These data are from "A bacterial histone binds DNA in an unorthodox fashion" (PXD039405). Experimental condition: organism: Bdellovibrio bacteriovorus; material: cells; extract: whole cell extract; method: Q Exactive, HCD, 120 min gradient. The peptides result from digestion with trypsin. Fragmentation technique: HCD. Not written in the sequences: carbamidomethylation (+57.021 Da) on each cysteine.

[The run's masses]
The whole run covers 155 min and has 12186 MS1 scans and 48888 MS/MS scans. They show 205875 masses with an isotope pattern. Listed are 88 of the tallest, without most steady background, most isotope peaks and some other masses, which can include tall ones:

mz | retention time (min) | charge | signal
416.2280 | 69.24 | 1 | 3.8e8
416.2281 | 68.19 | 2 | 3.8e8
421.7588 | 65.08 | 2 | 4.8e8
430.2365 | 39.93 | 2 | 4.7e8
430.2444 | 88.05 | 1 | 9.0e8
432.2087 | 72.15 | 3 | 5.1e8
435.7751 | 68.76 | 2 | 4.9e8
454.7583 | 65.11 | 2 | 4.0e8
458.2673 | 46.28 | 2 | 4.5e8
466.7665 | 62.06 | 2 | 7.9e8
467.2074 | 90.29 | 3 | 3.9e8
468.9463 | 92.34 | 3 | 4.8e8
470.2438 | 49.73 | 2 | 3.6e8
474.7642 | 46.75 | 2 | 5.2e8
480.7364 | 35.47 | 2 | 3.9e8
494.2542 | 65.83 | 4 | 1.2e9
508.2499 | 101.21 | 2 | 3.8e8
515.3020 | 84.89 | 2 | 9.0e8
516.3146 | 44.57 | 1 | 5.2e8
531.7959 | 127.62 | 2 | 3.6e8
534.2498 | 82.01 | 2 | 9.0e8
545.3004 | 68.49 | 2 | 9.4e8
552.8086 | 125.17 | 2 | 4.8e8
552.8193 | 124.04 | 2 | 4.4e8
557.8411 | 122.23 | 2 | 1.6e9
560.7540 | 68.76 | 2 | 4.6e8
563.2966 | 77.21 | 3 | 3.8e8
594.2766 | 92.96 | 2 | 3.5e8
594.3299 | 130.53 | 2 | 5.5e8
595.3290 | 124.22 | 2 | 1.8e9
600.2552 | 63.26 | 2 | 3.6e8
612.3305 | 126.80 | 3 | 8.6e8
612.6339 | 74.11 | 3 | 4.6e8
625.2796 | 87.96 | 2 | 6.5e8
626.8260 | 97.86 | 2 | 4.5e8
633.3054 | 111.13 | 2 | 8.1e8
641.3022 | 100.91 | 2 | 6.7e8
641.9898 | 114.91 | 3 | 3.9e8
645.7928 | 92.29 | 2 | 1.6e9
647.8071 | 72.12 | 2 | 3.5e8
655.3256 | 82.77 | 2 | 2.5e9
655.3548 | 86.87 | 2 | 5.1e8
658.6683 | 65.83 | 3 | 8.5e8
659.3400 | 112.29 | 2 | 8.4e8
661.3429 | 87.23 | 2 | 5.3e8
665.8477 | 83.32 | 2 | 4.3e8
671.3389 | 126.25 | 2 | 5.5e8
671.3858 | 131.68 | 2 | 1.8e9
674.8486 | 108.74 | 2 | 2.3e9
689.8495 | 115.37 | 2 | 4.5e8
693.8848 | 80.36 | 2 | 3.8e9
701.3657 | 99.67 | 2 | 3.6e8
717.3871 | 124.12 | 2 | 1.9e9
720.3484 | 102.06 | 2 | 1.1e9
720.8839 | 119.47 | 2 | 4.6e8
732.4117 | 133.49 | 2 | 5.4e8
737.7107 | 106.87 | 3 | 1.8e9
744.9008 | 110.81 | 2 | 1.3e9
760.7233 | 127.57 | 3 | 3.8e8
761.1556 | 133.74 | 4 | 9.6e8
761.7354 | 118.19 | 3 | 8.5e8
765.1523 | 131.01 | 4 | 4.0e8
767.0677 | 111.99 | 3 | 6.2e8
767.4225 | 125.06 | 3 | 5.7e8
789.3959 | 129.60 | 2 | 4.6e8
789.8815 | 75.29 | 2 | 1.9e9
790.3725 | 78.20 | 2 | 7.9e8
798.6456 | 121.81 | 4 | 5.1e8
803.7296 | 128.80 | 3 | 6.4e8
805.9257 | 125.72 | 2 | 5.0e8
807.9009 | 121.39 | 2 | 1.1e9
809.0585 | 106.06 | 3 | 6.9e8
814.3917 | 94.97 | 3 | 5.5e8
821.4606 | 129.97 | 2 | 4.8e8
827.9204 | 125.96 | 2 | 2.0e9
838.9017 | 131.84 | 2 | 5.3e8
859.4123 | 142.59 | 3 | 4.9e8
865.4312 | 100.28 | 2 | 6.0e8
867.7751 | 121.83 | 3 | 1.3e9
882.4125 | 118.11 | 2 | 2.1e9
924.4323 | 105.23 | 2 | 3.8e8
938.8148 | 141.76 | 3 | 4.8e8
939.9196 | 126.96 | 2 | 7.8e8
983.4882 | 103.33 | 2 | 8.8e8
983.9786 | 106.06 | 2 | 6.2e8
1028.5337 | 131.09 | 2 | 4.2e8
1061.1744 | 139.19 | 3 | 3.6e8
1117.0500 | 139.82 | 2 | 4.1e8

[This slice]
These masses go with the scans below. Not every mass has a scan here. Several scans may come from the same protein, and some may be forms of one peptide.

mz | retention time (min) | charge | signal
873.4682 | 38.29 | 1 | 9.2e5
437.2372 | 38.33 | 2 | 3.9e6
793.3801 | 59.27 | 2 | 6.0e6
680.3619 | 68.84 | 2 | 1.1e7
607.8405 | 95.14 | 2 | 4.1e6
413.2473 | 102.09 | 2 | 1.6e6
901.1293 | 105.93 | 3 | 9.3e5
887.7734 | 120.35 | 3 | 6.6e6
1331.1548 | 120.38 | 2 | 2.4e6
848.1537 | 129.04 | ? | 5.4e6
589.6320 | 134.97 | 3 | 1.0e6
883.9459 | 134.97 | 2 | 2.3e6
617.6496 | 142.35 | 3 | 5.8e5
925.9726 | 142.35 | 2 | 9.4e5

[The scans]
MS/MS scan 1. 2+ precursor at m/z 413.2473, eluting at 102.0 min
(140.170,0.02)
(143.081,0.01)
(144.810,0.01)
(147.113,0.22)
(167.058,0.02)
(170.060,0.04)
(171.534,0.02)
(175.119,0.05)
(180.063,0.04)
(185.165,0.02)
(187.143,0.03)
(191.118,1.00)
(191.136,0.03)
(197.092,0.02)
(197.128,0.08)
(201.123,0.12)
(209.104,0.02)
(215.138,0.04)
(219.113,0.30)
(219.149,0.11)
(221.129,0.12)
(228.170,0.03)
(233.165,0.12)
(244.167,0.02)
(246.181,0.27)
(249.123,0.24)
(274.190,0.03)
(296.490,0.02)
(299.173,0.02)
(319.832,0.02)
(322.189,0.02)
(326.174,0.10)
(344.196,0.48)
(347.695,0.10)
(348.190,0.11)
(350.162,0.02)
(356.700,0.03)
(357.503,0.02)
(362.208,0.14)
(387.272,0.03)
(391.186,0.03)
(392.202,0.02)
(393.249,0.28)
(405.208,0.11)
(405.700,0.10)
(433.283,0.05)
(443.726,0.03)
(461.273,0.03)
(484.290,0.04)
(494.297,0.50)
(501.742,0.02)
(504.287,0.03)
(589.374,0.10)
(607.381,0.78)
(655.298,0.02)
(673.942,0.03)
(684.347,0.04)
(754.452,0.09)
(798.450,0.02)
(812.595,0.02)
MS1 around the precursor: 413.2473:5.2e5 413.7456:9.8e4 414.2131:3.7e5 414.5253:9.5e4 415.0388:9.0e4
Best hit: AFLTFVK, 99%
Source protein: Ribosomal RNA small subunit methyltransferase A (rsmA, Q6MQ47)
Labelled peaks: [(147.113, "y1"), (187.143, "int(LT-CO)"), (191.118, "a2"), (197.128, "int(LT-H2O)"), (215.138, "int(LT)"), (219.113, "b2"), (221.129, "int(TF-CO)"), (228.170, "y2-H2O"), (246.181, "y2"), (249.123, "int(TF)"), (344.196, "int(FLT-H2O)"), (348.190, "int(TFV)"), (362.208, "int(FLT)"), (393.249, "y3"), (461.273, "int(LTFV)"), (494.297, "y4"), (589.374, "y5-H2O"), (607.381, "y5"), (754.452, "y6")]

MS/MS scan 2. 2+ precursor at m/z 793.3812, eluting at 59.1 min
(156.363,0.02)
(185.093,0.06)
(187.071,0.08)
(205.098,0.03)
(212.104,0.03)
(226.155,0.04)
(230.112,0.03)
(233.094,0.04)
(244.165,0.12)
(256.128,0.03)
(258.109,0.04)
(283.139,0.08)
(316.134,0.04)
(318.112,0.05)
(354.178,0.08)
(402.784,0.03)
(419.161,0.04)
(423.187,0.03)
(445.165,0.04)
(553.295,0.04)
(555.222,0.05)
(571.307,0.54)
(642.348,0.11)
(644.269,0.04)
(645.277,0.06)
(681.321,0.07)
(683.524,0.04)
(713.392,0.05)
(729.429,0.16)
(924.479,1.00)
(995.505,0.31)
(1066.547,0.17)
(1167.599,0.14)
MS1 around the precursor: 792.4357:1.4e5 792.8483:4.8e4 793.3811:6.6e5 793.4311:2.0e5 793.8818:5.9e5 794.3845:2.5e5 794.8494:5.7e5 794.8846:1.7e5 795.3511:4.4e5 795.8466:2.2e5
Best hit: GEMTTAAPNAAPETPK, 99%
Source protein: FecR protein domain-containing protein (Bd2642, Q6MJX4)
Labelled peaks: [(187.071, "b2"), (205.098, "int(MT-CO)"), (212.104, "int(PN)"), (226.155, "y2-H2O"), (233.094, "int(MT)"), (244.165, "y2"), (283.139, "int(APN)"), (318.112, "b3"), (354.178, "int(AAPN)"), (419.161, "b4"), (553.295, "y5-H2O"), (571.307, "y5"), (642.348, "y6"), (644.269, "b7-H2O"), (713.392, "y7"), (924.479, "y9"), (995.505, "y10"), (1066.547, "y11"), (1167.599, "y12")]

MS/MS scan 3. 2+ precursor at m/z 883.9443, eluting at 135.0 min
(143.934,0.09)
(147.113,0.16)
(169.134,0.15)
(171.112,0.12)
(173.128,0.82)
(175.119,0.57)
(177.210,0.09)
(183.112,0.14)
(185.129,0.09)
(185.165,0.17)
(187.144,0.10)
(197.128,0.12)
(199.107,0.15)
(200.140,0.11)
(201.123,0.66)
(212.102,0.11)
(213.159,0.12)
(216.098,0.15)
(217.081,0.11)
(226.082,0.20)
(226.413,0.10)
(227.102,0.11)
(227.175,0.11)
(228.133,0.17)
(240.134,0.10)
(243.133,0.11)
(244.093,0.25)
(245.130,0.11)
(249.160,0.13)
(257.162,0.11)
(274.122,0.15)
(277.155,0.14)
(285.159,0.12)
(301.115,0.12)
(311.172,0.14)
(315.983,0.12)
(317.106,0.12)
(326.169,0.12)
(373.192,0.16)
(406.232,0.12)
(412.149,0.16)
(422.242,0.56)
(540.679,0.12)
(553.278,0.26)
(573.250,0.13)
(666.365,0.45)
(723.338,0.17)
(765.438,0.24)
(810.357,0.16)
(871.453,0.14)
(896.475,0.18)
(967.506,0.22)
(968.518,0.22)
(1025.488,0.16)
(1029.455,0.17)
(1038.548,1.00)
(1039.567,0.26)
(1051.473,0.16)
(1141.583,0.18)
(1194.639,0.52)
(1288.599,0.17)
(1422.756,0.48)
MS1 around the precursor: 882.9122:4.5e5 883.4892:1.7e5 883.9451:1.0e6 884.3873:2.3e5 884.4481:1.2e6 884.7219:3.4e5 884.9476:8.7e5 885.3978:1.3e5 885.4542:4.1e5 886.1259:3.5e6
Best hit: SLENEGVAAMVLMFQK, 99%
Source protein: Ribosomal RNA small subunit methyltransferase A (rsmA, Q6MQ47)
Labelled peaks: [(147.113, "y1"), (171.112, "int(VA)"), (173.128, "a2"), (183.112, "b2-H2O"), (185.165, "int(VL-CO)"), (201.123, "b2"), (213.159, "int(VL)"), (216.098, "int(EN-CO)"), (226.082, "int(EN-H2O)"), (228.133, "int(GVA)"), (243.133, "int(LE)"), (244.093, "int(EN)"), (245.130, "int(LM)"), (257.162, "y2-H2O"), (274.122, "int(AAM)"), (301.115, "int(NEG)"), (373.192, "int(VAAM)"), (422.242, "y3"), (553.278, "y4"), (573.250, "b5"), (666.365, "y5"), (765.438, "y6"), (896.475, "y7"), (967.506, "y8"), (1038.548, "y9"), (1194.639, "y11")]

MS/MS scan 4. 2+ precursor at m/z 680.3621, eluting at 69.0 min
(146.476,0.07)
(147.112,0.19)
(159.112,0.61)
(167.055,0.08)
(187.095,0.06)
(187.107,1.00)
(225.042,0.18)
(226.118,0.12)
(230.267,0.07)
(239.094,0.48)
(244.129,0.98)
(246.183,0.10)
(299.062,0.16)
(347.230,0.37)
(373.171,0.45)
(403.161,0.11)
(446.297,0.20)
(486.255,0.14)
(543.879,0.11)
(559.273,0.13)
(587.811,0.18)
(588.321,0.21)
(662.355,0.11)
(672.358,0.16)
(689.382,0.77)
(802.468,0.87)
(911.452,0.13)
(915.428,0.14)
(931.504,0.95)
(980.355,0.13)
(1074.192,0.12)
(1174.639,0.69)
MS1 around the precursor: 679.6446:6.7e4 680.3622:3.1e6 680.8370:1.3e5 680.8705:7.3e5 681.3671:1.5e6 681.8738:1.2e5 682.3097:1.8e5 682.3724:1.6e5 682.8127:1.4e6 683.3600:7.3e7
Best hit: unknown

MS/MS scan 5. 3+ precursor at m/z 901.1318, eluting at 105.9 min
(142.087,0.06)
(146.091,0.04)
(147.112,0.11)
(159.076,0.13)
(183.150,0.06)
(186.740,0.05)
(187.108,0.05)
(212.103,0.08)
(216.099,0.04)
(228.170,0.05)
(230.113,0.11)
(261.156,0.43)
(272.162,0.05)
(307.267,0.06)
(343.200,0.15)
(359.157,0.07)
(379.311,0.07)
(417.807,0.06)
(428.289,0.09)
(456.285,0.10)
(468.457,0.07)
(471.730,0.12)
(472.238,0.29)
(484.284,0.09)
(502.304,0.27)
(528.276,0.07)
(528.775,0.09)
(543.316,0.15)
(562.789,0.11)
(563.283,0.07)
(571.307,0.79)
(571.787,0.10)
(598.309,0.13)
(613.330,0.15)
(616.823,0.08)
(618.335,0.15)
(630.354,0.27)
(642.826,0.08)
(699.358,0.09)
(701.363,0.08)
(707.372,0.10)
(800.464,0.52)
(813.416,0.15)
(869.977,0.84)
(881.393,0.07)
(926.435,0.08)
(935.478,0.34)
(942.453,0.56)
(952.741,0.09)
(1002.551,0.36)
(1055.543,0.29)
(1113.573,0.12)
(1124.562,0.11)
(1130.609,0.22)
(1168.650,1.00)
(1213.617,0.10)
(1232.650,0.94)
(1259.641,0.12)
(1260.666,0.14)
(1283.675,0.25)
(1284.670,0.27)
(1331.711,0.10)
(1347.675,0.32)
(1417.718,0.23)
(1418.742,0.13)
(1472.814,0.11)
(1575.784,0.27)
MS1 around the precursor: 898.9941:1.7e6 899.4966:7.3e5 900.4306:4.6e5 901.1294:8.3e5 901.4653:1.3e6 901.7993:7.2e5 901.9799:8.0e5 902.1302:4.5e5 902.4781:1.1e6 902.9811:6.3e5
Best hit: no confident match

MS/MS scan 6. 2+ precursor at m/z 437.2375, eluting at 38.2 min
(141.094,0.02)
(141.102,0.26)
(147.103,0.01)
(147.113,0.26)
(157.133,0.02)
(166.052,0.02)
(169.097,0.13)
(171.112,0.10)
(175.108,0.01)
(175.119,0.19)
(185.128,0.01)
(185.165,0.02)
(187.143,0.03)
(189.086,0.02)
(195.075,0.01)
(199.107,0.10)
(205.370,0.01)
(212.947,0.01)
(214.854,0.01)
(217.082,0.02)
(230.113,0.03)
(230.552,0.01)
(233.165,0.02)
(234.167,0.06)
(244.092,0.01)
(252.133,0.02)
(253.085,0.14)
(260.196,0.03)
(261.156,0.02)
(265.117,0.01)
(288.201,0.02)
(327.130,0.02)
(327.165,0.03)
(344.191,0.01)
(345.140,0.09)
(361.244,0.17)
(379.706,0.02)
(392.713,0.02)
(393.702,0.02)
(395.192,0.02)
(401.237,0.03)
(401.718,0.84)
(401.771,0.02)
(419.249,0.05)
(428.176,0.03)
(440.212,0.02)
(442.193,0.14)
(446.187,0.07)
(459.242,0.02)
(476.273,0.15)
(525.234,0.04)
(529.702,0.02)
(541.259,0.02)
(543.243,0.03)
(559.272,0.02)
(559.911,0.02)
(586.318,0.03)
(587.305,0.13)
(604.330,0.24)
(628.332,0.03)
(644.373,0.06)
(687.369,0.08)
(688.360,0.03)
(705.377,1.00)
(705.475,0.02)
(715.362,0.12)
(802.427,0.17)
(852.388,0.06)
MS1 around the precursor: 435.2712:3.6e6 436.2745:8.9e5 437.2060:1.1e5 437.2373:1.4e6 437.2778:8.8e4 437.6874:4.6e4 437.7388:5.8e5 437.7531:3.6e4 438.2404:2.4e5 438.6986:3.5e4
Best hit: APTQDTLK, 99%
Source protein: FecR protein domain-containing protein (Bd2642, Q6MJX4)
Labelled peaks: [(141.102, "a2"), (147.113, "y1"), (169.097, "b2"), (171.112, "int(PT-CO)"), (189.086, "int(DT-CO)"), (199.107, "int(PT)"), (217.082, "int(DT)"), (230.113, "int(TQ)"), (244.092, "int(QD)"), (252.133, "b3-H2O"), (260.196, "y2"), (327.130, "int(TQD-H2O)"), (327.165, "int(PTQ)"), (344.191, "y6-H2O++"), (345.140, "int(TQD)"), (361.244, "y3"), (392.713, "y7-H2O++"), (401.718, "y7++"), (442.193, "int(PTQD)"), (446.187, "int(TQDT)"), (459.242, "y4-NH3"), (476.273, "y4"), (543.243, "int(PTQDT)"), (586.318, "y5-H2O"), (587.305, "y5-NH3"), (604.330, "y5"), (687.369, "y6-H2O"), (705.377, "y6"), (802.427, "y7")]

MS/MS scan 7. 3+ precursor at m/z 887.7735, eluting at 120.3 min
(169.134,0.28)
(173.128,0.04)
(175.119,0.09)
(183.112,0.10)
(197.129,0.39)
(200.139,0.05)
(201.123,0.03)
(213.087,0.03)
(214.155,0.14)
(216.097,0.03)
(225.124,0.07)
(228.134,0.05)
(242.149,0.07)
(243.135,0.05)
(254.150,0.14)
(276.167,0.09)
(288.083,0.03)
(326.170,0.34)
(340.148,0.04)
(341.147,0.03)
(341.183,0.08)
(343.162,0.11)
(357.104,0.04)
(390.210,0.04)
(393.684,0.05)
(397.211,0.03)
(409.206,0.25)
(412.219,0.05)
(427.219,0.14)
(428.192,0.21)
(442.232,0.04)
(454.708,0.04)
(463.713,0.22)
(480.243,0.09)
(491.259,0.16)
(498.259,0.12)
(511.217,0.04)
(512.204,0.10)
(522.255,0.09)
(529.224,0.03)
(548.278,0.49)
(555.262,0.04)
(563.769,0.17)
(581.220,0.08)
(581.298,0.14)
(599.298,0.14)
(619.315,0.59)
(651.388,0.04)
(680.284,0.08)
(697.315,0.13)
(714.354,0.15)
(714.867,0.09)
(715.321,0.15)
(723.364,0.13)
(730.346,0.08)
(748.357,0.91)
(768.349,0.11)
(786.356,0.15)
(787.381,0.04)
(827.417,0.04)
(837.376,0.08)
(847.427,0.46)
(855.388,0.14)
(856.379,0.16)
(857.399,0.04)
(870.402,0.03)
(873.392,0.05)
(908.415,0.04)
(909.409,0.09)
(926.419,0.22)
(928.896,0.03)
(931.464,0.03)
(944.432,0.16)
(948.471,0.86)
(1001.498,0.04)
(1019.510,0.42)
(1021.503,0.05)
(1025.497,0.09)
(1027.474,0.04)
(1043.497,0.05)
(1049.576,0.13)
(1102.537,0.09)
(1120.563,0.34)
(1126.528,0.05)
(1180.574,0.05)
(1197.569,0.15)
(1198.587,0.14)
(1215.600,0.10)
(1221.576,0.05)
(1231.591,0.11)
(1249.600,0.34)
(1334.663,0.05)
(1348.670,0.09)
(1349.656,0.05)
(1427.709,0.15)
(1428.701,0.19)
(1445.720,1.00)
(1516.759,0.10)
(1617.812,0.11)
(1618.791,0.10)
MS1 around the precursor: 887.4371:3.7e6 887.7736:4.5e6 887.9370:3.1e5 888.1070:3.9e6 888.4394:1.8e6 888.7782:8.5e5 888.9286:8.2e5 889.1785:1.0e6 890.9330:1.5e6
Best hit: QIDGDSVASAVTAPVETATVEAGTNTR picked at isotope +1, 99%
Source protein: FecR protein domain-containing protein (Bd2642, Q6MJX4)
Labelled peaks: [(169.134, "int(PV-CO)"), (173.128, "int(VT-CO)"), (175.119, "y1"), (183.112, "int(VT-H2O)"), (197.129, "int(PV)"), (201.123, "int(VT)"), (214.155, "a2"), (216.097, "int(TN)"), (225.124, "b2-NH3"), (242.149, "b2"), (276.167, "y2"), (288.083, "int(DGD)"), (326.170, "int(PVE)"), (340.148, "b3-NH3"), (390.210, "y3"), (427.219, "int(PVET)"), (491.259, "y4"), (498.259, "int(PVETA)"), (511.217, "b5-H2O"), (512.204, "b5-NH3"), (529.224, "b5"), (548.278, "y5"), (619.315, "y6"), (697.315, "b7-H2O"), (714.354, "y14-H2O++"), (715.321, "b7"), (723.364, "y14++"), (730.346, "y7-H2O"), (748.357, "y7"), (768.349, "b8-H2O"), (786.356, "b8"), (847.427, "y8"), (855.388, "b9-H2O"), (873.392, "b9"), (926.419, "b10-H2O"), (944.432, "b10"), (948.471, "y9"), (1001.498, "y10-H2O"), (1019.510, "y10"), (1025.497, "b11-H2O"), (1043.497, "b11"), (1102.537, "y11-H2O"), (1120.563, "y11"), (1126.528, "b12-H2O"), (1197.569, "b13-H2O"), (1231.591, "y12-H2O"), (1249.600, "y12"), (1348.670, "y13"), (1427.709, "y14-H2O"), (1428.701, "y14-NH3"), (1445.720, "y14"), (1516.759, "y15"), (1617.812, "y16")]

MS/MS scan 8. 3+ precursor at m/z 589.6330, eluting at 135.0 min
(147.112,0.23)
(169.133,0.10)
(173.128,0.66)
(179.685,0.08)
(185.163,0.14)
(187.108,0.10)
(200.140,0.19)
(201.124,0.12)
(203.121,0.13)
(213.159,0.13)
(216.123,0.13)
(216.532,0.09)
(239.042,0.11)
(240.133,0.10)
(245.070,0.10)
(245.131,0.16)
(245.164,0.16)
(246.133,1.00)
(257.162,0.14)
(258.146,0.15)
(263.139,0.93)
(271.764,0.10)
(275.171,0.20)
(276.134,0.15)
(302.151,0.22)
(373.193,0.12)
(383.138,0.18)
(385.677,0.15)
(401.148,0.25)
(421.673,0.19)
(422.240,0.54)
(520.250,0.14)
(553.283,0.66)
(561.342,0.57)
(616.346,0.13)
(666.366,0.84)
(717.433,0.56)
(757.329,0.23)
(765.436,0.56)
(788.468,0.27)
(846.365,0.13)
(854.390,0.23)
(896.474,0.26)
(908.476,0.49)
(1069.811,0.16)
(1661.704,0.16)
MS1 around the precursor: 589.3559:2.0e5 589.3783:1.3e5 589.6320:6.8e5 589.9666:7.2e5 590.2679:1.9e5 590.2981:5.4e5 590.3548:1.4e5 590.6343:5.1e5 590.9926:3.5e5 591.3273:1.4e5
The same neutral mass as scan 3, at another charge and at about the same time. Recurring here: that scan's b2, y1, y3, y4, y5, y6 and y7.
Best hit: SLENEGVAAMVLMFQK, 99%
Source protein: Ribosomal RNA small subunit methyltransferase A (rsmA, Q6MQ47)
Labelled peaks: [(147.112, "y1"), (173.128, "a2"), (201.124, "b2"), (257.162, "y2-H2O"), (258.146, "y2-NH3"), (275.171, "y2"), (373.193, "int(VAAM)"), (422.240, "y3"), (553.283, "y4"), (666.366, "y5"), (765.436, "y6"), (854.390, "b9-NH3"), (896.474, "y7")]

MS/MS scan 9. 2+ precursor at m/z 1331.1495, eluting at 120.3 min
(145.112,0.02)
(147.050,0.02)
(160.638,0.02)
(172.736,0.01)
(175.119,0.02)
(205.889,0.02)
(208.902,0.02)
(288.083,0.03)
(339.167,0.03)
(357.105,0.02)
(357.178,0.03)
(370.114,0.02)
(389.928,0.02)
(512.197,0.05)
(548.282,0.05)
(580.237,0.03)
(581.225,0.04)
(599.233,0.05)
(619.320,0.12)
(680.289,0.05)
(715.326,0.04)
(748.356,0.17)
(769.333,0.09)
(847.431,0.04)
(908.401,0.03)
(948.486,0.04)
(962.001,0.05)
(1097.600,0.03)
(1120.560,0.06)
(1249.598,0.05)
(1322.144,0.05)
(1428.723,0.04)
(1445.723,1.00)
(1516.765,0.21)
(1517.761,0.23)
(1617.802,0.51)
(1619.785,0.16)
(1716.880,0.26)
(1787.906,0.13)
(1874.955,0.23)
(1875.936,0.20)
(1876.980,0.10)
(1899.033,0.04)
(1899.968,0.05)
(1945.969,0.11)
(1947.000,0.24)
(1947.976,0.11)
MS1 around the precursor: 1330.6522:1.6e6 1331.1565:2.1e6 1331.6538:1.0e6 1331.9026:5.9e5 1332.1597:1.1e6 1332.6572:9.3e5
Best hit: QIDGDSVASAVTAPVETATVEAGTNTR picked at isotope +1, 99%
Source protein: FecR protein domain-containing protein (Bd2642, Q6MJX4)
Labelled peaks: [(175.119, "y1"), (288.083, "int(DGD)"), (339.167, "b3-H2O"), (357.178, "b3"), (512.197, "b5-NH3"), (548.282, "y5"), (599.233, "b6-NH3"), (619.320, "y6"), (715.326, "b7"), (748.356, "y7"), (769.333, "b8-NH3"), (847.431, "y8"), (948.486, "y9"), (1120.560, "y11"), (1249.598, "y12"), (1322.144, "precursor-NH3++"), (1428.723, "y14-NH3"), (1445.723, "y14"), (1516.765, "y15"), (1517.761, "y15 isotope"), (1617.802, "y16"), (1716.880, "y17"), (1787.906, "y18"), (1874.955, "y19"), (1945.969, "y20")]

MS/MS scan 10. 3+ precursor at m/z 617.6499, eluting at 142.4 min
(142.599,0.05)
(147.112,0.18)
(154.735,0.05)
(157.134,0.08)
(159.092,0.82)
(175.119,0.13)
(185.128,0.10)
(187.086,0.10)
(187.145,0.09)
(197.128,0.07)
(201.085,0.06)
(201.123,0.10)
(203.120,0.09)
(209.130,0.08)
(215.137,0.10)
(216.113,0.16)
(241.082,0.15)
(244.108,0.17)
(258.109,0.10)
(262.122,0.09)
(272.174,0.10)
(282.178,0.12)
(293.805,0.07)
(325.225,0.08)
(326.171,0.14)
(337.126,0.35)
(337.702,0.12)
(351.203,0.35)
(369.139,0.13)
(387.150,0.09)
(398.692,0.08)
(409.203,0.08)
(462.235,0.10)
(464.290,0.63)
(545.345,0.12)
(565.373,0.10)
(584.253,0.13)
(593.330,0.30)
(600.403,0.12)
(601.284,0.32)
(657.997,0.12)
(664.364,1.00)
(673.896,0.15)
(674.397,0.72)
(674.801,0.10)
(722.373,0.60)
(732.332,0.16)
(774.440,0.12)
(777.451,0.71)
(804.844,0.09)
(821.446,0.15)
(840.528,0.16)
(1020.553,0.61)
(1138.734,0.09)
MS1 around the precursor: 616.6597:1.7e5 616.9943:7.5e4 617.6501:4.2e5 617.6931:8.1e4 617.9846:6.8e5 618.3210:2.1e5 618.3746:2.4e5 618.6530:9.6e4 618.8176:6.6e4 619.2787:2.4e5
Best hit: LTEEQMVGWLAELGFK, 99%
Source protein: Ribosomal RNA small subunit methyltransferase A (rsmA, Q6MQ47)
Labelled peaks: [(147.112, "y1"), (157.134, "int(LA-CO)"), (159.092, "immonium W"), (185.128, "int(LA)"), (187.145, "a2"), (197.128, "b2-H2O"), (201.085, "int(AE)"), (215.137, "b2"), (216.113, "int(GW-CO)"), (244.108, "int(GW)"), (258.109, "int(EQ)"), (326.171, "b3-H2O"), (351.203, "y3"), (369.139, "int(EEQ-H2O)"), (387.150, "int(EEQ)"), (464.290, "y4"), (584.253, "b5-NH3"), (593.330, "y5"), (601.284, "b5"), (664.364, "y6"), (732.332, "b6"), (777.451, "y7"), (1020.553, "y9")]

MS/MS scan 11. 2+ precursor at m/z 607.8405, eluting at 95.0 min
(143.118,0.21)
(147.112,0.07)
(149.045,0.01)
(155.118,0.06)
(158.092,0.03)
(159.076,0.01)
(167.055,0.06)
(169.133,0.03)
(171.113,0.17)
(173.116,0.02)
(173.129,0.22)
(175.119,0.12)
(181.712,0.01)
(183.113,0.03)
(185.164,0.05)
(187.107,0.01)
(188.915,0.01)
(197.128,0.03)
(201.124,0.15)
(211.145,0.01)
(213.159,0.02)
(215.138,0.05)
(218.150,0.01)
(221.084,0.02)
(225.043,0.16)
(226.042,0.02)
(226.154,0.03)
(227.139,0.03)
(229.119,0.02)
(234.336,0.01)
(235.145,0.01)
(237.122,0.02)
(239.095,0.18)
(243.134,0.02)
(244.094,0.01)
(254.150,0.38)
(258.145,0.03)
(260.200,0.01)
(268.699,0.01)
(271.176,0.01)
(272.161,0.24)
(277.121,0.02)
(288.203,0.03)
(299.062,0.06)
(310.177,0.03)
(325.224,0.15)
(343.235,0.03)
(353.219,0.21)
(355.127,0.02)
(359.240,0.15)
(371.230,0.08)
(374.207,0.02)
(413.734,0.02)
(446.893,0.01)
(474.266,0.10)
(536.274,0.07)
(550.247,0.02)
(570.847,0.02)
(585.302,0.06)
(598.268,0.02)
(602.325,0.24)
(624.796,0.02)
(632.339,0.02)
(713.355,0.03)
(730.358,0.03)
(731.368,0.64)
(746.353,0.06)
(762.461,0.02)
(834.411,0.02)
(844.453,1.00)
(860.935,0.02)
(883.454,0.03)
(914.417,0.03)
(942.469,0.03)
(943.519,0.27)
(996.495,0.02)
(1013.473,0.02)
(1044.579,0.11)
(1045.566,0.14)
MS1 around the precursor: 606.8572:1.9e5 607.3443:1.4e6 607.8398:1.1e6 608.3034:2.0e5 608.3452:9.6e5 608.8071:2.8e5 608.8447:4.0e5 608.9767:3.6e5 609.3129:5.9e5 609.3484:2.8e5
Best hit: GLTVIEQDALR, 99%
Source protein: Ribosomal RNA small subunit methyltransferase A (rsmA, Q6MQ47)
Labelled peaks: [(143.118, "a2"), (158.092, "y1-NH3"), (171.113, "b2"), (173.129, "int(TV-CO)"), (175.119, "y1"), (183.113, "int(TV-H2O)"), (185.164, "int(VI-CO)"), (197.128, "int(LT-H2O)"), (201.124, "int(TV)"), (213.159, "int(VI)"), (215.138, "int(LT)"), (243.134, "int(IE)"), (244.094, "int(QD)"), (254.150, "b3-H2O"), (271.176, "y2-NH3"), (272.161, "b3"), (288.203, "y2"), (343.235, "a4"), (353.219, "b4-H2O"), (359.240, "y3"), (371.230, "b4"), (474.266, "y4"), (585.302, "y5-NH3"), (602.325, "y5"), (713.355, "y6-H2O"), (731.368, "y6"), (844.453, "y7"), (943.519, "y8"), (1044.579, "y9")]

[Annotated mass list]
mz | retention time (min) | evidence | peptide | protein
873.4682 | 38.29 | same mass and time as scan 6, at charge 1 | APTQDTLK | FecR protein domain-containing protein (Q6MJX4)
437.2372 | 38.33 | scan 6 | APTQDTLK | FecR protein domain-containing protein (Q6MJX4)
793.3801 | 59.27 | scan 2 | GEMTTAAPNAAPETPK | FecR protein domain-containing protein (Q6MJX4)
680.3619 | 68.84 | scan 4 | unknown | -
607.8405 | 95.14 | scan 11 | GLTVIEQDALR | rsmA
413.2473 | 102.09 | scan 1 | AFLTFVK | rsmA
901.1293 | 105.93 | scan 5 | unknown | -
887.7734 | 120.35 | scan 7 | QIDGDSVASAVTAPVETATVEAGTNTR picked at isotope +1 | FecR protein domain-containing protein (Q6MJX4)
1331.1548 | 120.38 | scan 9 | QIDGDSVASAVTAPVETATVEAGTNTR picked at isotope +1 | FecR protein domain-containing protein (Q6MJX4)
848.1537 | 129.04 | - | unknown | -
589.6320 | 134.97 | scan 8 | SLENEGVAAMVLMFQK | rsmA
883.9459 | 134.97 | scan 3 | SLENEGVAAMVLMFQK | rsmA
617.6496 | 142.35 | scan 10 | LTEEQMVGWLAELGFK | rsmA
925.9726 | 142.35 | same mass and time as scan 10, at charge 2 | LTEEQMVGWLAELGFK | rsmA

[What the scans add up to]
- Scans 1, 3, 8, 10 and 11: 4 peptides of Ribosomal RNA small subunit methyltransferase A (rsmA, Q6MQ47). These scans cover residues 87-97, 128-143, 207-213 and 236-251 of its 274 residues.
- Scans 2, 6, 7 and 9: 3 peptides of FecR protein domain-containing protein (Bd2642, Q6MJX4). These scans cover residues 179-194, 203-229 and 279-286 of its 305 residues.